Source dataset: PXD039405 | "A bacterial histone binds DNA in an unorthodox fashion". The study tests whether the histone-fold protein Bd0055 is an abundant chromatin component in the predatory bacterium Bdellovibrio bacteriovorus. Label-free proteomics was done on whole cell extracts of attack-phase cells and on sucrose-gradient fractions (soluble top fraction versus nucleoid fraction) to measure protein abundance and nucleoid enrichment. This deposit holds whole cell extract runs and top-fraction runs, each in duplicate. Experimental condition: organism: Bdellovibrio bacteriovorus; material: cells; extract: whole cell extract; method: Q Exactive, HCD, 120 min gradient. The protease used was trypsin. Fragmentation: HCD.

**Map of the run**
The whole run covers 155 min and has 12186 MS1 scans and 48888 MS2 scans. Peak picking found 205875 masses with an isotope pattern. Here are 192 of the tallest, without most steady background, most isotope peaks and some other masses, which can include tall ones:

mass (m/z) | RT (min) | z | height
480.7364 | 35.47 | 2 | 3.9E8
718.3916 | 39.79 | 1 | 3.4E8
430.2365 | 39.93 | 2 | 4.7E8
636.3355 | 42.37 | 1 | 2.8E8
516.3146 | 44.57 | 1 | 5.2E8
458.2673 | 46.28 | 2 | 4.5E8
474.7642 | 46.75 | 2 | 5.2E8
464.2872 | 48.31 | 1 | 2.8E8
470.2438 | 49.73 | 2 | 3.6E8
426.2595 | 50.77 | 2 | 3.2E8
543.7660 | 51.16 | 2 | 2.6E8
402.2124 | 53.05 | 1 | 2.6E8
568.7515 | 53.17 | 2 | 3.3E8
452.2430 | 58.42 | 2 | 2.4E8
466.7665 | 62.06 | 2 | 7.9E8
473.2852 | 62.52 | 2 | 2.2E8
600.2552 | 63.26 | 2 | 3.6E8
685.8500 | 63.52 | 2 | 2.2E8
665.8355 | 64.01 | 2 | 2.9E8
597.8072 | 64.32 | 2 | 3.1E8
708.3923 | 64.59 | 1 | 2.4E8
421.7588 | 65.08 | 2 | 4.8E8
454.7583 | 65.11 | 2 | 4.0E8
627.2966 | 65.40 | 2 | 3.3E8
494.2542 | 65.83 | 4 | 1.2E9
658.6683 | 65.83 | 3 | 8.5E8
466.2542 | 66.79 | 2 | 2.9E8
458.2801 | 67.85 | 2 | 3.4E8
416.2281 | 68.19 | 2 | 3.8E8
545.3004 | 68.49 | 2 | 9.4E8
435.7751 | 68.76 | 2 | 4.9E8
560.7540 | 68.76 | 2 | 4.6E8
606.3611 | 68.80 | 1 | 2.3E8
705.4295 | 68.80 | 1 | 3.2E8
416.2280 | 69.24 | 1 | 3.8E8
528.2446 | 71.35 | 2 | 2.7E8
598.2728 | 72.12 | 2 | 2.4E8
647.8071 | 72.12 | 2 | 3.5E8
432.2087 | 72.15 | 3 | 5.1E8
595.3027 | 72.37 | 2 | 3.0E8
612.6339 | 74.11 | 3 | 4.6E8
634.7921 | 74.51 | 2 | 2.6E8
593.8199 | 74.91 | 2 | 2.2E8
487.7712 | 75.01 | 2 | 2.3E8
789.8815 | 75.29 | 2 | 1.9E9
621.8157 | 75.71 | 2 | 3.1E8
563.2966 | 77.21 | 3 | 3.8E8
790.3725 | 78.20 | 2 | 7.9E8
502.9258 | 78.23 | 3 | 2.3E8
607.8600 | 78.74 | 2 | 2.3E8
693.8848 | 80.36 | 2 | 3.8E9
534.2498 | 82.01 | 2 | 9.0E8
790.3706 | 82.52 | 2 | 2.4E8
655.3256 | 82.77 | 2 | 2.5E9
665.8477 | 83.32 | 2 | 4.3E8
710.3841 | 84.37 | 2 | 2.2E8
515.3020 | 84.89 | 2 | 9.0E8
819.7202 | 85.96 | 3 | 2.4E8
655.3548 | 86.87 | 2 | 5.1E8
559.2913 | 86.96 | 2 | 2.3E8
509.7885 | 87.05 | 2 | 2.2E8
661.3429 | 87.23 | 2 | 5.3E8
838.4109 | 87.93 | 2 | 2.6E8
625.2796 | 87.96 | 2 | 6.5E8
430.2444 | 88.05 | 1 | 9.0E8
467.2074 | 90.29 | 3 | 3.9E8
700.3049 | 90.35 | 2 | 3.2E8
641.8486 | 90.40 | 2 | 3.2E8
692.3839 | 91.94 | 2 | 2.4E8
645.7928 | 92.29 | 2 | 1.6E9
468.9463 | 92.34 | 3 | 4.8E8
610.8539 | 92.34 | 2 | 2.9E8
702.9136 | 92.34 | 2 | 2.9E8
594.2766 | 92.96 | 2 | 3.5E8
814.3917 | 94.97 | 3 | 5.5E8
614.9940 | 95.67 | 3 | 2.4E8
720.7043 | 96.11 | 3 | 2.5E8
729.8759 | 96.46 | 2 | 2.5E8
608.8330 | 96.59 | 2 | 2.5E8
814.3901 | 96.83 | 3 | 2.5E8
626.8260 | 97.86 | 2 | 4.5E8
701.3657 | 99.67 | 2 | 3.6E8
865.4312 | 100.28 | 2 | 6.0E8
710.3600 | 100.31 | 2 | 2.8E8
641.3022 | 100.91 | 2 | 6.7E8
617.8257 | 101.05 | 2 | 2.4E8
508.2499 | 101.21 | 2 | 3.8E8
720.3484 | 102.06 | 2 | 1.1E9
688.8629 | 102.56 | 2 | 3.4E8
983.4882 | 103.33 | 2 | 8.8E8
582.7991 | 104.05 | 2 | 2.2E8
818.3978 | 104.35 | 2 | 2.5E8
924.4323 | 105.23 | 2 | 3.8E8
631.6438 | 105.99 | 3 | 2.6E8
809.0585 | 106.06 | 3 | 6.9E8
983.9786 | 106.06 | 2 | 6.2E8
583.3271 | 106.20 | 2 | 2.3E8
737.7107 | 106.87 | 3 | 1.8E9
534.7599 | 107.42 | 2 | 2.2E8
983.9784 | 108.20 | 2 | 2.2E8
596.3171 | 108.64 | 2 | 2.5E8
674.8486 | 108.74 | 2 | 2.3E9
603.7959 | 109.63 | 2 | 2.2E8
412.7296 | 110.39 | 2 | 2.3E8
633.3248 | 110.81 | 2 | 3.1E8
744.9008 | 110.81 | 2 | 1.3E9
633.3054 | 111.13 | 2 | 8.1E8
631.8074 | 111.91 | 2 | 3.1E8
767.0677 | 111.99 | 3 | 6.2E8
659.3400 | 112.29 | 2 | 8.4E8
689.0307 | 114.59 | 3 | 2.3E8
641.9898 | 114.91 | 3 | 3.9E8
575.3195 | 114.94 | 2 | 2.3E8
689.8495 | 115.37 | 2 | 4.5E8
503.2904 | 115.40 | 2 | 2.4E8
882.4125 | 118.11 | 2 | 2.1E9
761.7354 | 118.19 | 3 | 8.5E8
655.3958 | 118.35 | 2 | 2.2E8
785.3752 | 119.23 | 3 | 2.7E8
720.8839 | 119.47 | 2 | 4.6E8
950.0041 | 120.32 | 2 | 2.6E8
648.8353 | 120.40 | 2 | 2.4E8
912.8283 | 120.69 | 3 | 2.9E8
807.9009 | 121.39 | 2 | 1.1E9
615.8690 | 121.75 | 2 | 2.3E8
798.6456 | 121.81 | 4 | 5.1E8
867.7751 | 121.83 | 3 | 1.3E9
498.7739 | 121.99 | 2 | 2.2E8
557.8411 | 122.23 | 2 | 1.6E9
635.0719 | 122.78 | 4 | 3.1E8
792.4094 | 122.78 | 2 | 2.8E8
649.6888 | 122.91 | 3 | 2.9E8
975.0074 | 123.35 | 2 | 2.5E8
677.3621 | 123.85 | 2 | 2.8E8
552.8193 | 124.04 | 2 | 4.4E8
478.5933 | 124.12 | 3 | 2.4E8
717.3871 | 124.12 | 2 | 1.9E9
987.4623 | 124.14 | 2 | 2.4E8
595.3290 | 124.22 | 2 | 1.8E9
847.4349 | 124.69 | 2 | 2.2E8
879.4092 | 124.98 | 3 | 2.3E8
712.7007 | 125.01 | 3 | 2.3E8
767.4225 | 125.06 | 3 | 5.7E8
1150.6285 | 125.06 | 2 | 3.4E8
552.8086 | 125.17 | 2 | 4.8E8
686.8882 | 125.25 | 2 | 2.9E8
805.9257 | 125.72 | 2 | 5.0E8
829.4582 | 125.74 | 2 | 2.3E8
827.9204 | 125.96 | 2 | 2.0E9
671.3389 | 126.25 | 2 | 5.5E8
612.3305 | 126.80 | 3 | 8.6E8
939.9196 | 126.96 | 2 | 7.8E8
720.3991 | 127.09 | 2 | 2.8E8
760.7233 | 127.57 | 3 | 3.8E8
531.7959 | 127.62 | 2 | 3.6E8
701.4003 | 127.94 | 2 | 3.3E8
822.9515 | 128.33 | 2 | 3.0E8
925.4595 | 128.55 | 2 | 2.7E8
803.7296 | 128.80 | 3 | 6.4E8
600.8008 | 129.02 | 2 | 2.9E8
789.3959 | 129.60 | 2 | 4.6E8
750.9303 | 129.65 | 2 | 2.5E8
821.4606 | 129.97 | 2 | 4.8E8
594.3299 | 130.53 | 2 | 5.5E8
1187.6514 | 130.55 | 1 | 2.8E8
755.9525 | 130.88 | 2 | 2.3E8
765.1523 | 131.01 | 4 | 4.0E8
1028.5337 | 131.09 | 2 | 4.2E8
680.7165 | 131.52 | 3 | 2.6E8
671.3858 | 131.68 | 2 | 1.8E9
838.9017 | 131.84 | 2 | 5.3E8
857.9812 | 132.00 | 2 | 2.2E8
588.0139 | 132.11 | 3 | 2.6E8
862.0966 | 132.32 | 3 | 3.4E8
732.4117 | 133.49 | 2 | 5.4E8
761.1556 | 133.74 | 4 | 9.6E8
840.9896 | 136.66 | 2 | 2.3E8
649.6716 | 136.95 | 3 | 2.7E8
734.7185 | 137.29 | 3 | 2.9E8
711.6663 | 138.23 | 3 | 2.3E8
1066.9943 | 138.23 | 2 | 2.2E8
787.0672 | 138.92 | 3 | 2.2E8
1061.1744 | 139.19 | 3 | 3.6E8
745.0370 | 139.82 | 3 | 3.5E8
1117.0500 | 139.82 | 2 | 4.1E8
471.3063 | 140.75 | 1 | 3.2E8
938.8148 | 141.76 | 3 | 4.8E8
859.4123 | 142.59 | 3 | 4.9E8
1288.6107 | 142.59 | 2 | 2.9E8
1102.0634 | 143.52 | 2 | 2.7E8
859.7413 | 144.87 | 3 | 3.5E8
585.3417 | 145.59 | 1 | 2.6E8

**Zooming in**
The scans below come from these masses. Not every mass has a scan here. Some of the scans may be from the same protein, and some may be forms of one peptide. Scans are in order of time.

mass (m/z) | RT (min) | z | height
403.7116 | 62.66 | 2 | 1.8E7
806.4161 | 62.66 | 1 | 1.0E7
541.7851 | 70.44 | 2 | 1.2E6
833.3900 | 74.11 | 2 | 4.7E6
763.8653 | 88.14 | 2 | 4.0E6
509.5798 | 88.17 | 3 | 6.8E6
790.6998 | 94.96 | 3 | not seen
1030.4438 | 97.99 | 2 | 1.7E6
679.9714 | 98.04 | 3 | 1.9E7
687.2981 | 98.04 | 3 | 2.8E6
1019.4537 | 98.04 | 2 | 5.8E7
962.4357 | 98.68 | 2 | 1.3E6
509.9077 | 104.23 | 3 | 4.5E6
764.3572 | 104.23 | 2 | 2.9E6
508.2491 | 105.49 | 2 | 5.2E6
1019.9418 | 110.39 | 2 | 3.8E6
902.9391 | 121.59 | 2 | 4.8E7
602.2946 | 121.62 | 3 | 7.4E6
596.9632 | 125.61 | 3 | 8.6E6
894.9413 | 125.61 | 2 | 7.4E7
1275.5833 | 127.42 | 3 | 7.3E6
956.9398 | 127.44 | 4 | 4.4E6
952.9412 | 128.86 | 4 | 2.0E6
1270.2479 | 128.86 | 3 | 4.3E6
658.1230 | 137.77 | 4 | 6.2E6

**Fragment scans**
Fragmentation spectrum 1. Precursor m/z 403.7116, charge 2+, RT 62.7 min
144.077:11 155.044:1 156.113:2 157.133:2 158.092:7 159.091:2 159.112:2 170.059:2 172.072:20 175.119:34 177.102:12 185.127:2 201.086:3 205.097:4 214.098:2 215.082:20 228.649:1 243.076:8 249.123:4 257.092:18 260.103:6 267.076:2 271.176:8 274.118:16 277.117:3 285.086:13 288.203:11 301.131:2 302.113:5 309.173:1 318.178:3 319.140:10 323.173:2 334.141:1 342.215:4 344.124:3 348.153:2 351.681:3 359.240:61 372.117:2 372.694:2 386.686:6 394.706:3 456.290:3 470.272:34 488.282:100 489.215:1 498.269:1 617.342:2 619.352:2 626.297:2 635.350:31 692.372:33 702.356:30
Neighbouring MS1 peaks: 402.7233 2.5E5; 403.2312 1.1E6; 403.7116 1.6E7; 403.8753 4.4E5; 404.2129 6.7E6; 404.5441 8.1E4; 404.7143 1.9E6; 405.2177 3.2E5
Peptide call: NGFEALR (0.99)
Source protein: EF-hand domain-containing protein (Bd2723, Q6MJP7)
Assigned peaks:
144.077 11 a2+
155.044 1 b2-NH3+
156.113 2 ?
157.133 2 int. AL-CO
158.092 7 y1-NH3+
159.091 2 ?
159.112 2 ?
170.059 2 ?
172.072 20 b2+
175.119 34 y1+
177.102 12 int. GF-CO
185.127 2 int. AL
201.086 3 int. EA
205.097 4 int. GF
214.098 2 ?
215.082 20 ?
228.649 1 ?
243.076 8 ?
249.123 4 int. FE-CO
257.092 18 ?
260.103 6 ?
267.076 2 ?
271.176 8 y2-NH3+
274.118 16 ?
277.117 3 int. FE
285.086 13 ?
288.203 11 y2+
301.131 2 b3-H2O+
302.113 5 b3-NH3+
309.173 1 y5-H2O++
318.178 3 y5++
319.140 10 b3+
323.173 2 ?
334.141 1 int. GFE
342.215 4 y3-NH3+
344.124 3 ?
348.153 2 int. FEA
351.681 3 ?
359.240 61 y3+
372.117 2 ?
372.694 2 ?
386.686 6 ?
394.706 3 prec-H2O++
456.290 3 ?
470.272 34 y4-H2O+
488.282 100 y4+
489.215 1 ?
498.269 1 ?
617.342 2 y5-H2O+
619.352 2 ?
626.297 2 ?
635.350 31 y5+
692.372 33 y6+
702.356 30 ?

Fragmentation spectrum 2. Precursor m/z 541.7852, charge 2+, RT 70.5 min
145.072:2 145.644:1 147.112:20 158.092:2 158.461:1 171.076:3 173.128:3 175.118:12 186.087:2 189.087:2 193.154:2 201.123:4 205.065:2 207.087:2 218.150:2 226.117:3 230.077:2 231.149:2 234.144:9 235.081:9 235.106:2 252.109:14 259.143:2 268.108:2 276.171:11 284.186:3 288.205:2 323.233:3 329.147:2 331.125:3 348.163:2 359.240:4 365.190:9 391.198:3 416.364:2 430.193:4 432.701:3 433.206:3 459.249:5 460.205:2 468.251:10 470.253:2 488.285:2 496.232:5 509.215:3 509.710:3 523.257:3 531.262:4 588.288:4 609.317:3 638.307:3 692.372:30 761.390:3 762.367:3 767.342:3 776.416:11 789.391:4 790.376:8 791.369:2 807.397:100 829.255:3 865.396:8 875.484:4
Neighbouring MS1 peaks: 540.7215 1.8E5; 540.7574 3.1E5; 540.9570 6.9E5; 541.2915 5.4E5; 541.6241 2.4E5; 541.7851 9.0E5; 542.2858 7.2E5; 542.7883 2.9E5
Against scan 1, the neutral mass is about 276.15 Da heavier. Shared peaks include scan 1's y1+, y2+, y3+, y4+ and y6+.
Peptide call: FKN[+0.9840]GFEALR (0.99)
Source protein: EF-hand domain-containing protein (Bd2723, Q6MJP7)
Assigned peaks:
145.072 2 ?
145.644 1 ?
147.112 20 ?
158.092 2 y1-NH3+
158.461 1 ?
171.076 3 ?
173.128 3 ?
175.118 12 y1+
186.087 2 ?
189.087 2 ?
193.154 2 ?
201.123 4 ?
205.065 2 ?
207.087 2 ?
218.150 2 ?
226.117 3 ?
230.077 2 ?
231.149 2 ?
234.144 9 ?
235.081 9 ?
235.106 2 ?
252.109 14 ?
259.143 2 b2-NH3+
268.108 2 ?
276.171 11 b2+
284.186 3 ?
288.205 2 y2+
323.233 3 ?
329.147 2 ?
331.125 3 ?
348.163 2 ?
359.240 4 y3+
365.190 9 ?
391.198 3 b3+
416.364 2 ?
430.193 4 ?
432.701 3 ?
433.206 3 ?
459.249 5 y8-H2O++
460.205 2 ?
468.251 10 y8++
470.253 2 ?
488.285 2 y4+
496.232 5 ?
509.215 3 ?
509.710 3 ?
523.257 3 ?
531.262 4 ?
588.288 4 ?
609.317 3 ?
638.307 3 ?
692.372 30 y6+
761.390 3 ?
762.367 3 ?
767.342 3 ?
776.416 11 ?
789.391 4 y7-H2O+
790.376 8 y7-NH3+
791.369 2 ?
807.397 100 y7+
829.255 3 ?
865.396 8 ?
875.484 4 ?

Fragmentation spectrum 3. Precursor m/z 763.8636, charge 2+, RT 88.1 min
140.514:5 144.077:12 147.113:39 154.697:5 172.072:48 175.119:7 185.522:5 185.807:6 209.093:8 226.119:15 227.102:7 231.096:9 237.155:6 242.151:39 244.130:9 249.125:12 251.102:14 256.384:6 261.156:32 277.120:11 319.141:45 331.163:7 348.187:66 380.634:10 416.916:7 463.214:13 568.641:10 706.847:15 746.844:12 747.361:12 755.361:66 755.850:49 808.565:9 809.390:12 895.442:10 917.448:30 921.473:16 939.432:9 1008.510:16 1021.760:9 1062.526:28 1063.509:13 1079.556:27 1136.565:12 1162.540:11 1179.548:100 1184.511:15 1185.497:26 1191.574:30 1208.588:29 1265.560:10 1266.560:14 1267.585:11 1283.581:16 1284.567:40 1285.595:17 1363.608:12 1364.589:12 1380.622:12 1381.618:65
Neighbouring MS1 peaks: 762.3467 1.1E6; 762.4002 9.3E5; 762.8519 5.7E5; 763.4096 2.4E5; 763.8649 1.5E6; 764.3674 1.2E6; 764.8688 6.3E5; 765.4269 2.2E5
Compared with scan 1, the neutral mass is about 720.30 Da heavier. Shared peaks include scan 1's b2+ and b3+. Moved by the same mass: that scan's y1+ to 895.44 (y7+ here), y2+ to 1008.51 (y8+ here), y3+ to 1079.56 (y9+ here), y4+ to 1208.59 (y10+ here).
Peptide call: NGFEALREFDSNK (0.99)
Source protein: EF-hand domain-containing protein (Bd2723, Q6MJP7)
Assigned peaks:
140.514 5 ?
144.077 12 a2+
147.113 39 y1+
154.697 5 ?
172.072 48 b2+
175.119 7 ?
185.522 5 ?
185.807 6 ?
209.093 8 ?
226.119 15 ?
227.102 7 ?
231.096 9 ?
237.155 6 ?
242.151 39 ?
244.130 9 y2-NH3+
249.125 12 int. FE-CO
251.102 14 ?
256.384 6 ?
261.156 32 y2+
277.120 11 int. FE
319.141 45 b3+
331.163 7 y3-NH3+
348.187 66 y3+
380.634 10 ?
416.916 7 ?
463.214 13 y4+
568.641 10 ?
706.847 15 y12++
746.844 12 ?
747.361 12 ?
755.361 66 prec-NH3++
755.850 49 ?
808.565 9 ?
809.390 12 ?
895.442 10 y7+
917.448 30 b8+
921.473 16 ?
939.432 9 ?
1008.510 16 y8+
1021.760 9 ?
1062.526 28 y9-NH3+
1063.509 13 ?
1079.556 27 y9+
1136.565 12 ?
1162.540 11 ?
1179.548 100 b10+
1184.511 15 ?
1185.497 26 ?
1191.574 30 y10-NH3+
1208.588 29 y10+
1265.560 10 ?
1266.560 14 b11+
1267.585 11 ?
1283.581 16 ?
1284.567 40 ?
1285.595 17 ?
1363.608 12 b12-NH3+
1364.589 12 ?
1380.622 12 b12+
1381.618 65 ?

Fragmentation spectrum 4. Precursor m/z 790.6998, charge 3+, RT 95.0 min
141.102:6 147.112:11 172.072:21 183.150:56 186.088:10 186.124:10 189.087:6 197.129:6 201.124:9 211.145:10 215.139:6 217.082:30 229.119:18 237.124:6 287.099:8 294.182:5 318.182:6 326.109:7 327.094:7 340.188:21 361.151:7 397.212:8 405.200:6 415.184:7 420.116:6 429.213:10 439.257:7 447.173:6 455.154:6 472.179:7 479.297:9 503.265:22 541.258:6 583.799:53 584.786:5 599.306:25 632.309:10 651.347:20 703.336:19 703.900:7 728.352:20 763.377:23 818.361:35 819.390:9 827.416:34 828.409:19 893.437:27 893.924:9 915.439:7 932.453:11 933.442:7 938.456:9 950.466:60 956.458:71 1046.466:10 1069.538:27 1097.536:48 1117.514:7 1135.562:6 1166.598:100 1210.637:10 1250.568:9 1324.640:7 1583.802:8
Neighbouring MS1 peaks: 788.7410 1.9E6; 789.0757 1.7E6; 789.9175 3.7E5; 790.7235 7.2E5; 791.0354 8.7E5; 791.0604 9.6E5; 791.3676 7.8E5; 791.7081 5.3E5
Peptide call: NGDGQITTEDELFGNQGDK[+57.0215]FK (0.75) or something unlisted (0.25)
Source protein: EF-hand domain-containing protein (Bd2723, Q6MJP7), if the peptide is right
Assigned peaks:
141.102 6 ?
147.112 11 y1+
172.072 21 b2+
183.150 56 ?
186.088 10 ?
186.124 10 ?
189.087 6 ?
197.129 6 ?
201.124 9 ?
211.145 10 ?
215.139 6 ?
217.082 30 ?
229.119 18 ?
237.124 6 ?
287.099 8 b3+
294.182 5 y2+
318.182 6 int. LFG
326.109 7 b4-H2O+
327.094 7 b4-NH3+
340.188 21 ?
361.151 7 ?
397.212 8 ?
405.200 6 ?
415.184 7 ?
420.116 6 ?
429.213 10 ?
439.257 7 ?
447.173 6 int. TTED
455.154 6 b5-NH3+
472.179 7 b5+
479.297 9 y3+
503.265 22 ?
541.258 6 ?
583.799 53 ?
584.786 5 ?
599.306 25 ?
632.309 10 ?
651.347 20 y5+
703.336 19 ?
703.900 7 ?
728.352 20 ?
763.377 23 ?
818.361 35 ?
819.390 9 ?
827.416 34 ?
828.409 19 ?
893.437 27 y7+
893.924 9 ?
915.439 7 ?
932.453 11 y8-H2O+
933.442 7 y8-NH3+
938.456 9 ?
950.466 60 y8+
956.458 71 ?
1046.466 10 ?
1069.538 27 ?
1097.536 48 y9+
1117.514 7 ?
1135.562 6 ?
1166.598 100 ?
1210.637 10 ?
1250.568 9 ?
1324.640 7 ?
1583.802 8 ?

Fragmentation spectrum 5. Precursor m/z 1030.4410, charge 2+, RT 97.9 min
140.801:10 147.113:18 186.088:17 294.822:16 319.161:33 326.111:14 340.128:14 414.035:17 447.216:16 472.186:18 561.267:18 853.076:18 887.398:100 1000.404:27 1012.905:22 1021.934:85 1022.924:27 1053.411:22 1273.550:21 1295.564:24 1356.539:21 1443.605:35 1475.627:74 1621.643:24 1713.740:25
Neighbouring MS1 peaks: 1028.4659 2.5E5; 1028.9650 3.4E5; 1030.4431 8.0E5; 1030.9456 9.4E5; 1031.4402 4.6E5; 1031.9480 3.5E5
Peptide call: NGDGQITTEDELFGNQGDK, carrying a sodium ion in place of a proton (+21.982 Da) at an undetermined site (0.90)
Source protein: EF-hand domain-containing protein (Bd2723, Q6MJP7)
Assigned peaks:
140.801 10 ?
147.113 18 y1+
186.088 17 int. GQ
294.822 16 ?
319.161 33 y3+
326.111 14 b4-H2O+
340.128 14 ?
414.035 17 ?
447.216 16 y4+
472.186 18 b5+
561.267 18 y5+
853.076 18 ?
887.398 100 y16++
1000.404 27 ?
1012.905 22 ?
1021.934 85 prec-NH3++
1022.924 27 ?
1053.411 22 b10+
1273.550 21 y11+
1295.564 24 ?
1356.539 21 ?
1443.605 35 ?
1475.627 74 y13+
1621.643 24 ?
1713.740 25 ?

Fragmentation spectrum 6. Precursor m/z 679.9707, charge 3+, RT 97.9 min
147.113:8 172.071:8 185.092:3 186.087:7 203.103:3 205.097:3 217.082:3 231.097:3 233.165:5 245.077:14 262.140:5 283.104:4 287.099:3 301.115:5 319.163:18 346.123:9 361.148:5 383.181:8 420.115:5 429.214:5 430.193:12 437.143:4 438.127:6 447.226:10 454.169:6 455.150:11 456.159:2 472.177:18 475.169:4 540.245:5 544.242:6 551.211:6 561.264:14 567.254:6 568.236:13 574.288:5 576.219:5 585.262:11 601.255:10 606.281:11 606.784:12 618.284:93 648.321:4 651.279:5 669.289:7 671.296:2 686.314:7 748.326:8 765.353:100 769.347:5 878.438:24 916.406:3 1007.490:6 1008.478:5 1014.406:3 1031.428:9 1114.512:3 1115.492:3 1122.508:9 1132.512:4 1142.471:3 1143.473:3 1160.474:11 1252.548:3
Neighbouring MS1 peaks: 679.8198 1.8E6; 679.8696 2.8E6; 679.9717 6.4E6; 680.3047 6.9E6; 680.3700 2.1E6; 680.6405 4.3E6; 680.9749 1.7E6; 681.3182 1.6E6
Against scan 5, this peptide measures about 21.98 Da lighter. Shared peaks include scan 5's b5+, y1+, y3+, y4+ and y5+. Moved by the same mass: that scan's b10+ to 1031.43.
Peptide call: NGDGQITTEDELFGNQGDK (0.99)
Source protein: EF-hand domain-containing protein (Bd2723, Q6MJP7)
Assigned peaks:
147.113 8 y1+
172.071 8 b2+
185.092 3 int. TT-H2O
186.087 7 int. GQ
203.103 3 int. TT
205.097 3 int. FG
217.082 3 int. ED-CO
231.097 3 int. TE
233.165 5 ?
245.077 14 int. ED
262.140 5 y2+
283.104 4 ?
287.099 3 b3+
301.115 5 int. DGQ
319.163 18 y3+
346.123 9 int. TED
361.148 5 ?
383.181 8 y7++
420.115 5 ?
429.214 5 y4-H2O+
430.193 12 y4-NH3+
437.143 4 ?
438.127 6 ?
447.226 10 y4+
454.169 6 b5-H2O+
455.150 11 b5-NH3+
456.159 2 ?
472.177 18 b5+
475.169 4 int. TEDE
540.245 5 ?
544.242 6 y5-NH3+
551.211 6 ?
561.264 14 y5+
567.254 6 b6-H2O+
568.236 13 b6-NH3+
574.288 5 ?
576.219 5 ?
585.262 11 b6+
601.255 10 y6-NH3+
606.281 11 ?
606.784 12 ?
618.284 93 y6+
648.321 4 ?
651.279 5 ?
669.289 7 b7-NH3+
671.296 2 ?
686.314 7 b7+
748.326 8 y7-NH3+
765.353 100 y7+
769.347 5 b8-H2O+
878.438 24 y8+
916.406 3 b9+
1007.490 6 y9+
1008.478 5 ?
1014.406 3 b10-NH3+
1031.428 9 b10+
1114.512 3 ?
1115.492 3 ?
1122.508 9 y10+
1132.512 4 ?
1142.471 3 b11-H2O+
1143.473 3 b11-H2O+ isotope
1160.474 11 b11+
1252.548 3 ?

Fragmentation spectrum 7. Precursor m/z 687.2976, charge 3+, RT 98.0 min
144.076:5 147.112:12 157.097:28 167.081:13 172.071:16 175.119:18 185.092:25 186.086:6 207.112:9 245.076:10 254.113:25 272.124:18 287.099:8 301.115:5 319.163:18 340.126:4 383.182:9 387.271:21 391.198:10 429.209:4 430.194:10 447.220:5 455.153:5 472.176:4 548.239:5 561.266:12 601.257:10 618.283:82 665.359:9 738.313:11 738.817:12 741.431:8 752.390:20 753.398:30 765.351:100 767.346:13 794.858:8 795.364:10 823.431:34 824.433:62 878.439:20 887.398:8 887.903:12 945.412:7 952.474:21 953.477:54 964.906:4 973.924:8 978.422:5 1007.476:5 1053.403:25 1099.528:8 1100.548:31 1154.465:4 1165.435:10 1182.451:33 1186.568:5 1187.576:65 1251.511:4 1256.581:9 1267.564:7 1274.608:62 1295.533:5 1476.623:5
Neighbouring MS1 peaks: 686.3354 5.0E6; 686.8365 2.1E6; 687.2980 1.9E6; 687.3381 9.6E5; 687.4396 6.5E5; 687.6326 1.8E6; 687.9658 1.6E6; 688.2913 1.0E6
Same neutral mass as scan 5, at another charge and at about the same time. The peaks in common include that scan's b5+, b10+, y1+, y3+, y4+, y5+ and y16++.
Peptide call: NGDGQITTEDELFGNQGDK with a sodium ion in place of a proton (+21.982 Da); the site is not settled (0.90)
Source protein: EF-hand domain-containing protein (Bd2723, Q6MJP7)
Assigned peaks:
144.076 5 a2+
147.112 12 y1+
157.097 28 ?
167.081 13 ?
172.071 16 b2+
175.119 18 ?
185.092 25 ?
186.086 6 ?
207.112 9 ?
245.076 10 ?
254.113 25 ?
272.124 18 ?
287.099 8 b3+
301.115 5 int. DGQ
319.163 18 y3+
340.126 4 ?
383.182 9 y7++
387.271 21 ?
391.198 10 ?
429.209 4 y4-H2O+
430.194 10 y4-NH3+
447.220 5 y4+
455.153 5 b5-NH3+
472.176 4 b5+
548.239 5 ?
561.266 12 y5+
601.257 10 y6-NH3+
618.283 82 y6+
665.359 9 ?
738.313 11 y13++
738.817 12 y13++ isotope
741.431 8 ?
752.390 20 ?
753.398 30 ?
765.351 100 y7+
767.346 13 ?
794.858 8 y14++
795.364 10 y14++ isotope
823.431 34 ?
824.433 62 ?
878.439 20 y8+
887.398 8 y16++
887.903 12 y16++ isotope
945.412 7 ?
952.474 21 ?
953.477 54 ?
964.906 4 y18-NH3++
973.924 8 ?
978.422 5 ?
1007.476 5 y9+
1053.403 25 b10+
1099.528 8 ?
1100.548 31 ?
1154.465 4 ?
1165.435 10 b11-NH3+
1182.451 33 b11+
1186.568 5 ?
1187.576 65 ?
1251.511 4 ?
1256.581 9 ?
1267.564 7 ?
1274.608 62 ?
1295.533 5 b12+
1476.623 5 ?

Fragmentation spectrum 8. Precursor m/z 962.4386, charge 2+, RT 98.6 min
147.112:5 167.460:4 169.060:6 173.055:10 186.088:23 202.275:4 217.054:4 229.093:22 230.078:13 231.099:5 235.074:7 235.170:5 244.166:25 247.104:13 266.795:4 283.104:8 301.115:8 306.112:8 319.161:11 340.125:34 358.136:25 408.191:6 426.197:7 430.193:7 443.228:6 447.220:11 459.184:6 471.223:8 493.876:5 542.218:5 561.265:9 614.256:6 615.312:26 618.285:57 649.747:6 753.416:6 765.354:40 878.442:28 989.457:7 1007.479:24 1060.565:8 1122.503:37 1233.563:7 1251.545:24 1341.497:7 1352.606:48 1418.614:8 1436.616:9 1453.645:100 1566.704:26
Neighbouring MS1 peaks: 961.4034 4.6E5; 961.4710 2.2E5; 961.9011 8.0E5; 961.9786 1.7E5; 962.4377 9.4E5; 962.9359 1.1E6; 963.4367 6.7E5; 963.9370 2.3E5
Compared with scan 6, the neutral mass is about 114.03 Da lighter. The peaks in common include scan 6's y3+, y4+, y5+, y6+, y7+, y8+, y9+ and y10+. Moved by the same mass: scan 6's b6+ to 471.22 (b5+ here).
Peptide call: GDGQITTEDELFGNQGDK (0.90)
Source protein: EF-hand domain-containing protein (Bd2723, Q6MJP7)
Assigned peaks:
147.112 5 y1+
167.460 4 ?
169.060 6 ?
173.055 10 b2+
186.088 23 int. GQ
202.275 4 ?
217.054 4 ?
229.093 22 ?
230.078 13 b3+
231.099 5 int. TE
235.074 7 ?
235.170 5 ?
244.166 25 ?
247.104 13 ?
266.795 4 ?
283.104 8 ?
301.115 8 int. DGQ
306.112 8 ?
319.161 11 y3+
340.125 34 b4-H2O+
358.136 25 b4+
408.191 6 ?
426.197 7 ?
430.193 7 y4-NH3+
443.228 6 a5+
447.220 11 y4+
459.184 6 ?
471.223 8 b5+
493.876 5 ?
542.218 5 ?
561.265 9 y5+
614.256 6 ?
615.312 26 ?
618.285 57 y6+
649.747 6 ?
753.416 6 ?
765.354 40 y7+
878.442 28 y8+
989.457 7 y9-H2O+
1007.479 24 y9+
1060.565 8 ?
1122.503 37 y10+
1233.563 7 ?
1251.545 24 y11+
1341.497 7 ?
1352.606 48 y12+
1418.614 8 ?
1436.616 9 y13-NH3+
1453.645 100 y13+
1566.704 26 y14+

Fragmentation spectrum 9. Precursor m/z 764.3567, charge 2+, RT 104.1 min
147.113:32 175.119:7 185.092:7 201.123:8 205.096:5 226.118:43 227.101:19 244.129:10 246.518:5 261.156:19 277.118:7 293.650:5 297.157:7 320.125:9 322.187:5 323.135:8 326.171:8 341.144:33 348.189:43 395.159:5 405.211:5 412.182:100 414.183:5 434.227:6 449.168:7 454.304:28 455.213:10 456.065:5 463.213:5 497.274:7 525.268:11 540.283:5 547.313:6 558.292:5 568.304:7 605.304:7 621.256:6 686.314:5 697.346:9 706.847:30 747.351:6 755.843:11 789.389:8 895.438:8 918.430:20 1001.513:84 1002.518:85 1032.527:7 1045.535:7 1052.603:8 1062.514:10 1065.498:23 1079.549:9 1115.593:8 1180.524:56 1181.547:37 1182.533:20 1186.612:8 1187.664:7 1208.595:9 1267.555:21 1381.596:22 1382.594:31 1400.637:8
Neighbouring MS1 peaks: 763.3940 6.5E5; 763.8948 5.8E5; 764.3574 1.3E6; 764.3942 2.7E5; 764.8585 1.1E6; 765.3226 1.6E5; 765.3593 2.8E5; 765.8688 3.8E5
Against scan 3, the neutral mass is about 0.99 Da heavier. The peaks in common include scan 3's y1+, y2+, y3+, y4+, y7+, y9+, y10+ and y12++. Moved by the same mass: that scan's b3+ to 320.13, b8+ to 918.43, b10+ to 1180.52, b11+ to 1267.56, b12+ to 1381.60.
Peptide call: N[+0.9840]GFEALREFDSNK (0.99)
Source protein: EF-hand domain-containing protein (Bd2723, Q6MJP7)
Assigned peaks:
147.113 32 y1+
175.119 7 ?
185.092 7 ?
201.123 8 ?
205.096 5 ?
226.118 43 ?
227.101 19 ?
244.129 10 y2-NH3+
246.518 5 ?
261.156 19 y2+
277.118 7 ?
293.650 5 ?
297.157 7 ?
320.125 9 b3+
322.187 5 ?
323.135 8 ?
326.171 8 ?
341.144 33 ?
348.189 43 y3+
395.159 5 ?
405.211 5 ?
412.182 100 ?
414.183 5 ?
434.227 6 ?
449.168 7 b4+
454.304 28 ?
455.213 10 ?
456.065 5 ?
463.213 5 y4+
497.274 7 ?
525.268 11 ?
540.283 5 y9++
547.313 6 ?
558.292 5 ?
568.304 7 ?
605.304 7 ?
621.256 6 ?
686.314 5 ?
697.346 9 ?
706.847 30 y12++
747.351 6 ?
755.843 11 prec-NH3++
789.389 8 b7+
895.438 8 y7+
918.430 20 b8+
1001.513 84 ?
1002.518 85 ?
1032.527 7 ?
1045.535 7 ?
1052.603 8 ?
1062.514 10 y9-NH3+
1065.498 23 b9+
1079.549 9 y9+
1115.593 8 ?
1180.524 56 b10+
1181.547 37 ?
1182.533 20 ?
1186.612 8 ?
1187.664 7 ?
1208.595 9 y10+
1267.555 21 b11+
1381.596 22 b12+
1382.594 31 b12+ isotope
1400.637 8 ?

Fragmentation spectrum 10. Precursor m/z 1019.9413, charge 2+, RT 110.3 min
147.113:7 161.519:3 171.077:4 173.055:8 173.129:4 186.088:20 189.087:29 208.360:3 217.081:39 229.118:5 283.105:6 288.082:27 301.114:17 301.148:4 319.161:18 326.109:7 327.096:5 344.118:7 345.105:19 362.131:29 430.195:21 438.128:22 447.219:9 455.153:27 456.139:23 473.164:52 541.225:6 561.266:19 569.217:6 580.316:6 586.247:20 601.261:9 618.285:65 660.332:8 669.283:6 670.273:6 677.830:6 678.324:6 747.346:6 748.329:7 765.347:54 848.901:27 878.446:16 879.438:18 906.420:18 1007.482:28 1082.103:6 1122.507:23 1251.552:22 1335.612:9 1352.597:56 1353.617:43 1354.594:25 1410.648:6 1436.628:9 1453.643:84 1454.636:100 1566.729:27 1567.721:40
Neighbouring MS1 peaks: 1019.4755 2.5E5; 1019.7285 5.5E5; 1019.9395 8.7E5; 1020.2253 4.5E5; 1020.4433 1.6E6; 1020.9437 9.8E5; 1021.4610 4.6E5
Compared with scan 6, this peptide measures about 0.98 Da heavier. The peaks in common include that scan's y1+, y3+, y4+, y5+, y6+, y7+, y9+ and y10+. Shifted by that mass: scan 6's b2+ to 173.06, b3+ to 288.08, b5+ to 473.16, b6+ to 586.25.
Peptide call: N[+0.9840]GDGQITTEDELFGNQGDK (0.98)
Source protein: EF-hand domain-containing protein (Bd2723, Q6MJP7)
Assigned peaks:
147.113 7 y1+
161.519 3 ?
171.077 4 ?
173.055 8 b2+
173.129 4 ?
186.088 20 int. GQ
189.087 29 ?
208.360 3 ?
217.081 39 ?
229.118 5 ?
283.105 6 ?
288.082 27 b3+
301.114 17 int. DGQ
301.148 4 y3-H2O+
319.161 18 y3+
326.109 7 ?
327.096 5 b4-H2O+
344.118 7 ?
345.105 19 b4+
362.131 29 ?
430.195 21 y4-NH3+
438.128 22 ?
447.219 9 y4+
455.153 27 b5-H2O+
456.139 23 b5-NH3+
473.164 52 b5+
541.225 6 ?
561.266 19 y5+
569.217 6 b6-NH3+
580.316 6 ?
586.247 20 b6+
601.261 9 y6-NH3+
618.285 65 y6+
660.332 8 ?
669.283 6 b7-H2O+
670.273 6 b7-NH3+
677.830 6 ?
678.324 6 ?
747.346 6 y7-H2O+
748.329 7 y7-NH3+
765.347 54 y7+
848.901 27 ?
878.446 16 ?
879.438 18 ?
906.420 18 ?
1007.482 28 y9+
1082.103 6 ?
1122.507 23 y10+
1251.552 22 y11+
1335.612 9 ?
1352.597 56 y12+
1353.617 43 ?
1354.594 25 ?
1410.648 6 ?
1436.628 9 y13-NH3+
1453.643 84 y13+
1454.636 100 y13+ isotope
1566.729 27 y14+
1567.721 40 y14+ isotope

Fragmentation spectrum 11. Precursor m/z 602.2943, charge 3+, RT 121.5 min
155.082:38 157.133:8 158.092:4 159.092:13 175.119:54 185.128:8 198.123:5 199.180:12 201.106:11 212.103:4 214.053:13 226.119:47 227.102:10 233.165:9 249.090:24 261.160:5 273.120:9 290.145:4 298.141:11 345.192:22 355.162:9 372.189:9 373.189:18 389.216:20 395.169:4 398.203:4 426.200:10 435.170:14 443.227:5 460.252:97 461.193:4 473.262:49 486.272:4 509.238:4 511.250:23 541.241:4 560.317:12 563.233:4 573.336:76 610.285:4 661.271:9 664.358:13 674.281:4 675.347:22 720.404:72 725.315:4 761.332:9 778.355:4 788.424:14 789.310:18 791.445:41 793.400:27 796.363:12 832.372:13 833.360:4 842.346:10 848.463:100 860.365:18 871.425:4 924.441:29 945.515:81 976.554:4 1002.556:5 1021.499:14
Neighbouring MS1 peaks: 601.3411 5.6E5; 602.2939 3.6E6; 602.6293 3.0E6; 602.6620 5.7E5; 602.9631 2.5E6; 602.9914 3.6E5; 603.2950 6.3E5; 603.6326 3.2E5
Peptide call: TM[+15.9949]WPEAGAPGAFIAVDR (0.99)
Source protein: EF-hand domain-containing protein (Bd2723, Q6MJP7)
Assigned peaks:
155.082 38 int. PG
157.133 8 int. IA-CO
158.092 4 y1-NH3+
159.092 13 W immonium
175.119 54 y1+
185.128 8 int. IA
198.123 5 ?
199.180 12 ?
201.106 11 ?
212.103 4 ?
214.053 13 ?
226.119 47 int. GAP
227.102 10 int. PE
233.165 9 int. FI-CO
249.090 24 b2+
261.160 5 int. FI
273.120 9 y2-NH3+
290.145 4 y2+
298.141 11 int. PEA
345.192 22 ?
355.162 9 int. PEAG
372.189 9 y3-NH3+
373.189 18 int. PGAF
389.216 20 y3+
395.169 4 ?
398.203 4 ?
426.200 10 int. PEAGA
435.170 14 b3+
443.227 5 y4-NH3+
460.252 97 y4+
461.193 4 ?
473.262 49 y9++
486.272 4 int. PGAFI
509.238 4 ?
511.250 23 ?
541.241 4 ?
560.317 12 ?
563.233 4 ?
573.336 76 y5+
610.285 4 ?
661.271 9 b5+
664.358 13 ?
674.281 4 ?
675.347 22 ?
720.404 72 y6+
725.315 4 ?
761.332 9 ?
778.355 4 ?
788.424 14 ?
789.310 18 ?
791.445 41 y7+
793.400 27 ?
796.363 12 b8-CH4SO+
832.372 13 a8+
833.360 4 ?
842.346 10 b8-H2O+
848.463 100 y8+
860.365 18 b8+
871.425 4 ?
924.441 29 ?
945.515 81 y9+
976.554 4 ?
1002.556 5 ?
1021.499 14 ?

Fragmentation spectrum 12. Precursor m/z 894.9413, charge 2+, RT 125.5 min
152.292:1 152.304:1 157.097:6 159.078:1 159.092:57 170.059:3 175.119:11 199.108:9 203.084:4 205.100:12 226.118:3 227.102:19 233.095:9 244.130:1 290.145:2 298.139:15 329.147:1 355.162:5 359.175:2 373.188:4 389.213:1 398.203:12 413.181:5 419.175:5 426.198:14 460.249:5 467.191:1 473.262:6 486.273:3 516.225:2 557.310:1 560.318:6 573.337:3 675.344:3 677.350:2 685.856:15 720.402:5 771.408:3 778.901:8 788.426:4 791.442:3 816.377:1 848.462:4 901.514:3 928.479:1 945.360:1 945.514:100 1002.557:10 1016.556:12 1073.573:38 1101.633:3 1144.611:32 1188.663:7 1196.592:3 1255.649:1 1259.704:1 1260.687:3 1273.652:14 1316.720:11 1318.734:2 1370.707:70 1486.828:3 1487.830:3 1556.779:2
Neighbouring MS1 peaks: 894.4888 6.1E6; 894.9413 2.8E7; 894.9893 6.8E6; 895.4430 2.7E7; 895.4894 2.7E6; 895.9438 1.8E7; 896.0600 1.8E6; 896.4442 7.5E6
Relative to scan 11, this peptide measures about 15.99 Da lighter. The peaks in common include scan 11's y3+, y4+, y5+, y6+, y7+, y8+, y9+ and y9++. Shifted by that mass: scan 11's b2+ to 233.10, b3+ to 419.18.
Peptide call: TMWPEAGAPGAFIAVDR (0.99)
Source protein: EF-hand domain-containing protein (Bd2723, Q6MJP7)
Assigned peaks:
152.292 1 ?
152.304 1 ?
157.097 6 ?
159.078 1 ?
159.092 57 W immonium
170.059 3 ?
175.119 11 y1+
199.108 9 int. PE-CO
203.084 4 ?
205.100 12 a2+
226.118 3 int. GAP
227.102 19 int. PE
233.095 9 b2+
244.130 1 ?
290.145 2 y2+
298.139 15 int. PEA
329.147 1 int. EAGA
355.162 5 int. PEAG
359.175 2 ?
373.188 4 int. PGAF
389.213 1 y3+
398.203 12 ?
413.181 5 int. WPE
419.175 5 b3+
426.198 14 int. PEAGA
460.249 5 y4+
467.191 1 ?
473.262 6 y9++
486.273 3 int. PGAFI
516.225 2 b4+
557.310 1 int. PGAFIA
560.318 6 ?
573.337 3 y5+
675.344 3 ?
677.350 2 y14-NH3++
685.856 15 y14++
720.402 5 y6+
771.408 3 ?
778.901 8 y15++
788.426 4 ?
791.442 3 y7+
816.377 1 ?
848.462 4 y8+
901.514 3 ?
928.479 1 y9-NH3+
945.360 1 ?
945.514 100 y9+
1002.557 10 ?
1016.556 12 y10+
1073.573 38 y11+
1101.633 3 ?
1144.611 32 y12+
1188.663 7 ?
1196.592 3 ?
1255.649 1 y13-H2O+
1259.704 1 ?
1260.687 3 ?
1273.652 14 y13+
1316.720 11 ?
1318.734 2 ?
1370.707 70 y14+
1486.828 3 ?
1487.830 3 ?
1556.779 2 y15+
Probably mixed in: MAVGLGASVTILDVNTAR/2 at m/z 894.49, with 203.08 b2+, 359.18 b4+, 560.32 y5+, 675.34 y6+, 788.43 y7+, 901.51 y8+, 1002.56 y9+, 1101.63 y10+, 1188.66 y11+, 1316.72 y13+, 1486.83 y15+

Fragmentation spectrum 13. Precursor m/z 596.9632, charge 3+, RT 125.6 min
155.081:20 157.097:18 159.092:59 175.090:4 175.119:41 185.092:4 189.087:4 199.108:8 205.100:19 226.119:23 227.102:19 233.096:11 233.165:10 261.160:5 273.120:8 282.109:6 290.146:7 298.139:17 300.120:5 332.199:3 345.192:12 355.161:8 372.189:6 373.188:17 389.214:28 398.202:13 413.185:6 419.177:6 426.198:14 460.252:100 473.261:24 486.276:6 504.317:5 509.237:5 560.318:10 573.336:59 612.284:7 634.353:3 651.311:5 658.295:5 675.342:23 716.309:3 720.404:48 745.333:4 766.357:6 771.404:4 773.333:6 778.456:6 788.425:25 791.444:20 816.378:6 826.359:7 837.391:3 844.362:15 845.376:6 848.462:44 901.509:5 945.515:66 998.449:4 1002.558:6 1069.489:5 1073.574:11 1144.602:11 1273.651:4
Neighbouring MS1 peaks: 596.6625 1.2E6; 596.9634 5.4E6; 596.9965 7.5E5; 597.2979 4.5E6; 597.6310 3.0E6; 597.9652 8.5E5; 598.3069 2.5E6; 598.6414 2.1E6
The same neutral mass as scan 12, in a different charge state and at about the same time. Recurring here: scan 12's y6+, y7+, y8+, y9+, y9++, y11+, y12+ and y13+.
Peptide call: TMWPEAGAPGAFIAVDR (0.99)
Source protein: EF-hand domain-containing protein (Bd2723, Q6MJP7)
Assigned peaks:
155.081 20 int. PG
157.097 18 ?
159.092 59 W immonium
175.090 4 ?
175.119 41 y1+
185.092 4 ?
189.087 4 ?
199.108 8 int. PE-CO
205.100 19 a2+
226.119 23 int. GAP
227.102 19 int. PE
233.096 11 b2+
233.165 10 int. FI-CO
261.160 5 int. FI
273.120 8 y2-NH3+
282.109 6 ?
290.146 7 y2+
298.139 17 int. PEA
300.120 5 ?
332.199 3 int. AFI
345.192 12 ?
355.161 8 int. PEAG
372.189 6 y3-NH3+
373.188 17 int. PGAF
389.214 28 y3+
398.202 13 ?
413.185 6 int. WPE
419.177 6 b3+
426.198 14 int. PEAGA
460.252 100 y4+
473.261 24 y9++
486.276 6 ?
504.317 5 ?
509.237 5 ?
560.318 10 ?
573.336 59 y5+
612.284 7 ?
634.353 3 ?
651.311 5 ?
658.295 5 ?
675.342 23 ?
716.309 3 b6+
720.404 48 y6+
745.333 4 a7+
766.357 6 ?
771.404 4 ?
773.333 6 b7+
778.456 6 ?
788.425 25 ?
791.444 20 y7+
816.378 6 ?
826.359 7 b8-H2O+
837.391 3 ?
844.362 15 b8+
845.376 6 ?
848.462 44 y8+
901.509 5 ?
945.515 66 y9+
998.449 4 b10+
1002.558 6 ?
1069.489 5 b11+
1073.574 11 y11+
1144.602 11 y12+
1273.651 4 y13+

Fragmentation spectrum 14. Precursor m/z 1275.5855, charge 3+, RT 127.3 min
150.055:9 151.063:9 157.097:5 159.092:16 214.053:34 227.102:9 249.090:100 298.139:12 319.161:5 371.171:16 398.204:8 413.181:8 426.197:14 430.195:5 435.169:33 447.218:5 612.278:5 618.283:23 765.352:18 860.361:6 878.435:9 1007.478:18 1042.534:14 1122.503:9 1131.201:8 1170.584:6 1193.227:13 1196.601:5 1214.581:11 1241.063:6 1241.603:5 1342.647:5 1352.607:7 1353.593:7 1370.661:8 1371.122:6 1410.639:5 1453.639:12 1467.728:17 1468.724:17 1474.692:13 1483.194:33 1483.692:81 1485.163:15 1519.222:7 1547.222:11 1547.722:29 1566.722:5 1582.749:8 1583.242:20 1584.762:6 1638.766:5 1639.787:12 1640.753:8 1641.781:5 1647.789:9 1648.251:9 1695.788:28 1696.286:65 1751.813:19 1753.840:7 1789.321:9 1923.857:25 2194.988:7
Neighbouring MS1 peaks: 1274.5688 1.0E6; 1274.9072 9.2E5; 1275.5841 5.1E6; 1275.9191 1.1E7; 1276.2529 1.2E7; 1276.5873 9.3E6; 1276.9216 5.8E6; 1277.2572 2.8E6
Compared with scan 10, this peptide measures about 1785.87 Da heavier. The peaks in common include scan 10's y4+, y6+, y7+, y9+, y10+, y12+, y13+ and y14+.
Peptide call: TM[+15.9949]WPEAGAPGAFIAVDRN[+0.9840]GDGQITTEDELFGNQGDK (0.90)
Source protein: EF-hand domain-containing protein (Bd2723, Q6MJP7)
Assigned peaks:
150.055 9 ?
151.063 9 ?
157.097 5 ?
159.092 16 W immonium
214.053 34 ?
227.102 9 int. PE
249.090 100 b2+
298.139 12 int. PEA
319.161 5 y3+
371.171 16 b3-CH4SO+
398.204 8 ?
413.181 8 int. WPE
426.197 14 int. PEAGA
430.195 5 y4-NH3+
435.169 33 b3+
447.218 5 y4+
612.278 5 ?
618.283 23 y6+
765.352 18 y7+
860.361 6 b8+
878.435 9 y8+
1007.478 18 y9+
1042.534 14 ?
1122.503 9 y10+
1131.201 8 ?
1170.584 6 ?
1193.227 13 ?
1196.601 5 ?
1214.581 11 ?
1241.063 6 ?
1241.603 5 ?
1342.647 5 ?
1352.607 7 y12+
1353.593 7 ?
1370.661 8 ?
1371.122 6 ?
1410.639 5 ?
1453.639 12 y13+
1467.728 17 ?
1468.724 17 ?
1474.692 13 y28-NH3++
1483.194 33 y28++
1483.692 81 y28++ isotope
1485.163 15 ?
1519.222 7 ?
1547.222 11 y30++
1547.722 29 y30++ isotope
1566.722 5 y14+
1582.749 8 y31++
1583.242 20 y31++ isotope
1584.762 6 ?
1638.766 5 y32-NH3++
1639.787 12 ?
1640.753 8 ?
1641.781 5 ?
1647.789 9 ?
1648.251 9 ?
1695.788 28 y33++
1696.286 65 y33++ isotope
1751.813 19 y16+
1753.840 7 ?
1789.321 9 ?
1923.857 25 y18+
2194.988 7 y20+

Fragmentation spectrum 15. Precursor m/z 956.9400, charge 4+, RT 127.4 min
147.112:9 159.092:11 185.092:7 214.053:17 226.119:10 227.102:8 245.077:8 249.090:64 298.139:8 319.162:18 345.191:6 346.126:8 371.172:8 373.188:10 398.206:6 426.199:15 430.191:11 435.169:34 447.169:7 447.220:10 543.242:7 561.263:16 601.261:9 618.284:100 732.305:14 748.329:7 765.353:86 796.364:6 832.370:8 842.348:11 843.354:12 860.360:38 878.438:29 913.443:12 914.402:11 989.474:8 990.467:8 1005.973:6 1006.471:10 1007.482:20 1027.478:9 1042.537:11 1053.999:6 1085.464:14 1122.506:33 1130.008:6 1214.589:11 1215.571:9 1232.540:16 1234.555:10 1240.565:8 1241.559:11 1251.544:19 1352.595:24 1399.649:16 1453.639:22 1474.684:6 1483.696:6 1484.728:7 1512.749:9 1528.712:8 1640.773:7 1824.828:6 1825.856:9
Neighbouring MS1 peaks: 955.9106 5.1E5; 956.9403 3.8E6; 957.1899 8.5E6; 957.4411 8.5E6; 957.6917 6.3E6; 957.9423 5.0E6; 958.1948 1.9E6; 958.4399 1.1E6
Same neutral mass as scan 14, at another charge and at about the same time. A modification may sit on another residue here, which would move the fragments between the two sites. Recurring here: that scan's y4+, y6+, y7+, y8+, y9+, y10+, y12+ and y13+.
Peptide call: TM[+15.9949]WPEAGAPGAFIAVDR[+0.9840]NGDGQITTEDELFGNQGDK (0.50) or TM[+15.9949]WPEAGAPGAFIAVDRN[+0.9840]GDGQITTEDELFGNQGDK (0.35) or something unlisted (0.15)
Source protein: EF-hand domain-containing protein (Bd2723, Q6MJP7)
Assigned peaks (top candidate):
147.112 9 y1+
159.092 11 W immonium
185.092 7 b2-CH4SO+
214.053 17 ?
226.119 10 int. GAP
227.102 8 int. PE
245.077 8 int. ED
249.090 64 b2+
298.139 8 int. PEA
319.162 18 y3+
345.191 6 ?
346.126 8 int. TED
371.172 8 b3-CH4SO+
373.188 10 int. PGAF
398.206 6 ?
426.199 15 int. PEAGA
430.191 11 y4-NH3+
435.169 34 b3+
447.169 7 int. TTED
447.220 10 y4+
543.242 7 ?
561.263 16 y5+
601.261 9 y6-NH3+
618.284 100 y6+
732.305 14 b6+
748.329 7 y7-NH3+
765.353 86 y7+
796.364 6 b8-CH4SO+
832.370 8 a8+
842.348 11 b8-H2O+
843.354 12 b8-H2O+ isotope
860.360 38 b8+
878.438 29 y8+
913.443 12 ?
914.402 11 ?
989.474 8 y9-H2O+
990.467 8 ?
1005.973 6 ?
1006.471 10 ?
1007.482 20 y9+
1027.478 9 ?
1042.537 11 ?
1053.999 6 ?
1085.464 14 b11+
1122.506 33 y10+
1130.008 6 b22++
1214.589 11 ?
1215.571 9 ?
1232.540 16 b12+
1234.555 10 ?
1240.565 8 y23++
1241.559 11 ?
1251.544 19 y11+
1352.595 24 y12+
1399.649 16 ?
1453.639 22 y13+
1474.684 6 y28-NH3++
1483.696 6 ?
1484.728 7 ?
1512.749 9 ?
1528.712 8 ?
1640.773 7 ?
1824.828 6 ?
1825.856 9 ?

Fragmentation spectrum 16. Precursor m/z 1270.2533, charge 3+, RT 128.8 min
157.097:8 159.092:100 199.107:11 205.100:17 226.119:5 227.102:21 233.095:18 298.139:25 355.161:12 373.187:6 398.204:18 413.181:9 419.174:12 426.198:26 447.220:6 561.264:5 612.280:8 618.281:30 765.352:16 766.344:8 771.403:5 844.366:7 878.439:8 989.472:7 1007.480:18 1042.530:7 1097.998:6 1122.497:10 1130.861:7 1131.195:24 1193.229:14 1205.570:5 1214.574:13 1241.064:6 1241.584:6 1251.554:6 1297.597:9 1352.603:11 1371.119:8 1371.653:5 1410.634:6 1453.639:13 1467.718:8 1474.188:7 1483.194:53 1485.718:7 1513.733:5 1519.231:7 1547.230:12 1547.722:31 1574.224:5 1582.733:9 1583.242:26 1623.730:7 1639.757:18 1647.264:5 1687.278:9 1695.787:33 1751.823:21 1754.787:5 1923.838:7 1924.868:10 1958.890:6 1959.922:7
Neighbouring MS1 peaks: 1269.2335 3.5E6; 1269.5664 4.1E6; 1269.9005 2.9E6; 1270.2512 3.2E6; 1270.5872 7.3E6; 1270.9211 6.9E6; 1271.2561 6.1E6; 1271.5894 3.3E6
Compared with scan 14, this peptide measures about 16.00 Da lighter. The peaks in common include scan 14's y12+, y13+, y16+, y18+, y28++, y30++, y31++ and y33++. Moved by the same mass: scan 14's b2+ to 233.10, b3+ to 419.17, b8+ to 844.37.
Peptide call: TMWPEAGAPGAFIAVDRN[+0.9840]GDGQITTEDELFGNQGDK (0.99)
Source protein: EF-hand domain-containing protein (Bd2723, Q6MJP7)
Assigned peaks:
157.097 8 ?
159.092 100 W immonium
199.107 11 int. PE-CO
205.100 17 a2+
226.119 5 int. GAP
227.102 21 int. PE
233.095 18 b2+
298.139 25 int. PEA
355.161 12 int. PEAG
373.187 6 int. PGAF
398.204 18 ?
413.181 9 int. WPE
419.174 12 b3+
426.198 26 int. PEAGA
447.220 6 y4+
561.264 5 y5+
612.280 8 ?
618.281 30 y6+
765.352 16 y7+
766.344 8 ?
771.403 5 ?
844.366 7 b8+
878.439 8 y8+
989.472 7 y9-H2O+
1007.480 18 y9+
1042.530 7 ?
1097.998 6 y20++
1122.497 10 y10+
1130.861 7 y33+++
1131.195 24 y33+++ isotope
1193.229 14 ?
1205.570 5 ?
1214.574 13 ?
1241.064 6 ?
1241.584 6 ?
1251.554 6 y11+
1297.597 9 ?
1352.603 11 y12+
1371.119 8 ?
1371.653 5 ?
1410.634 6 ?
1453.639 13 y13+
1467.718 8 ?
1474.188 7 y28-H2O++
1483.194 53 y28++
1485.718 7 ?
1513.733 5 ?
1519.231 7 ?
1547.230 12 y30++
1547.722 31 y30++ isotope
1574.224 5 y31-NH3++
1582.733 9 y31++
1583.242 26 y31++ isotope
1623.730 7 ?
1639.757 18 ?
1647.264 5 y32++
1687.278 9 y33-NH3++
1695.787 33 y33++
1751.823 21 y16+
1754.787 5 ?
1923.838 7 y18+
1924.868 10 ?
1958.890 6 ?
1959.922 7 ?

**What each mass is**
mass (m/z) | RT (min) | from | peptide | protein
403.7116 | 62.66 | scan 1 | NGFEALR | EF-hand domain-containing protein (Q6MJP7)
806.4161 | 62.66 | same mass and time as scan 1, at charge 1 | NGFEALR | EF-hand domain-containing protein (Q6MJP7)
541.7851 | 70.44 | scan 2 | FKN[+0.9840]GFEALR | EF-hand domain-containing protein (Q6MJP7)
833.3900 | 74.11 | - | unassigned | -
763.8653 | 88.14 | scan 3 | NGFEALREFDSNK | EF-hand domain-containing protein (Q6MJP7)
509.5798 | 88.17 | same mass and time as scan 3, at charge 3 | NGFEALREFDSNK | EF-hand domain-containing protein (Q6MJP7)
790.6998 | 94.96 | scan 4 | NGDGQITTEDELFGNQGDK[+57.0215]FK (uncertain) | EF-hand domain-containing protein (Q6MJP7), if the peptide is right
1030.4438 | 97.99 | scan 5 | NGDGQITTEDELFGNQGDK with a sodium ion in place of a proton (+21.982 Da) (unlocalised) | EF-hand domain-containing protein (Q6MJP7)
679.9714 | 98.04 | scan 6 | NGDGQITTEDELFGNQGDK | EF-hand domain-containing protein (Q6MJP7)
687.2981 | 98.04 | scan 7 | NGDGQITTEDELFGNQGDK with a sodium ion in place of a proton (+21.982 Da); the site is not settled | EF-hand domain-containing protein (Q6MJP7)
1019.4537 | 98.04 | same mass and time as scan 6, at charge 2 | NGDGQITTEDELFGNQGDK | EF-hand domain-containing protein (Q6MJP7)
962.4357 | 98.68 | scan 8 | GDGQITTEDELFGNQGDK | EF-hand domain-containing protein (Q6MJP7)
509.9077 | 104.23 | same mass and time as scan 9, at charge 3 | N[+0.9840]GFEALREFDSNK | EF-hand domain-containing protein (Q6MJP7)
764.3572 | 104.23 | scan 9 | N[+0.9840]GFEALREFDSNK | EF-hand domain-containing protein (Q6MJP7)
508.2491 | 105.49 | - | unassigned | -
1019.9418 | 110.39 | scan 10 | N[+0.9840]GDGQITTEDELFGNQGDK | EF-hand domain-containing protein (Q6MJP7)
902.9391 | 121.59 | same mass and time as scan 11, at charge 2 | TM[+15.9949]WPEAGAPGAFIAVDR | EF-hand domain-containing protein (Q6MJP7)
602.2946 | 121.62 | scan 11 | TM[+15.9949]WPEAGAPGAFIAVDR | EF-hand domain-containing protein (Q6MJP7)
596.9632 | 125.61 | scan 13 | TMWPEAGAPGAFIAVDR | EF-hand domain-containing protein (Q6MJP7)
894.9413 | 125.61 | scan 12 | TMWPEAGAPGAFIAVDR | EF-hand domain-containing protein (Q6MJP7)
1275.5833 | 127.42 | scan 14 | TM[+15.9949]WPEAGAPGAFIAVDRN[+0.9840]GDGQITTEDELFGNQGDK | EF-hand domain-containing protein (Q6MJP7)
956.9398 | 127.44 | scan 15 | TM[+15.9949]WPEAGAPGAFIAVDR[+0.9840]NGDGQITTEDELFGNQGDK (site uncertain) | EF-hand domain-containing protein (Q6MJP7)
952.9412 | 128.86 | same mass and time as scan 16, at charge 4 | TMWPEAGAPGAFIAVDRN[+0.9840]GDGQITTEDELFGNQGDK | EF-hand domain-containing protein (Q6MJP7)
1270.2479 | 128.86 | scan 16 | TMWPEAGAPGAFIAVDRN[+0.9840]GDGQITTEDELFGNQGDK | EF-hand domain-containing protein (Q6MJP7)
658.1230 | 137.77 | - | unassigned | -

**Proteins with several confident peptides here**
- Scans 1, 2, 3, 5, 6, 7, 8, 9, 10, 11, 12, 13, 14, 15 and 16: 7 peptides of EF-hand domain-containing protein (Bd2723, Q6MJP7). These scans cover residues 246-296 of its 384 residues. Scan 4 may belong here too.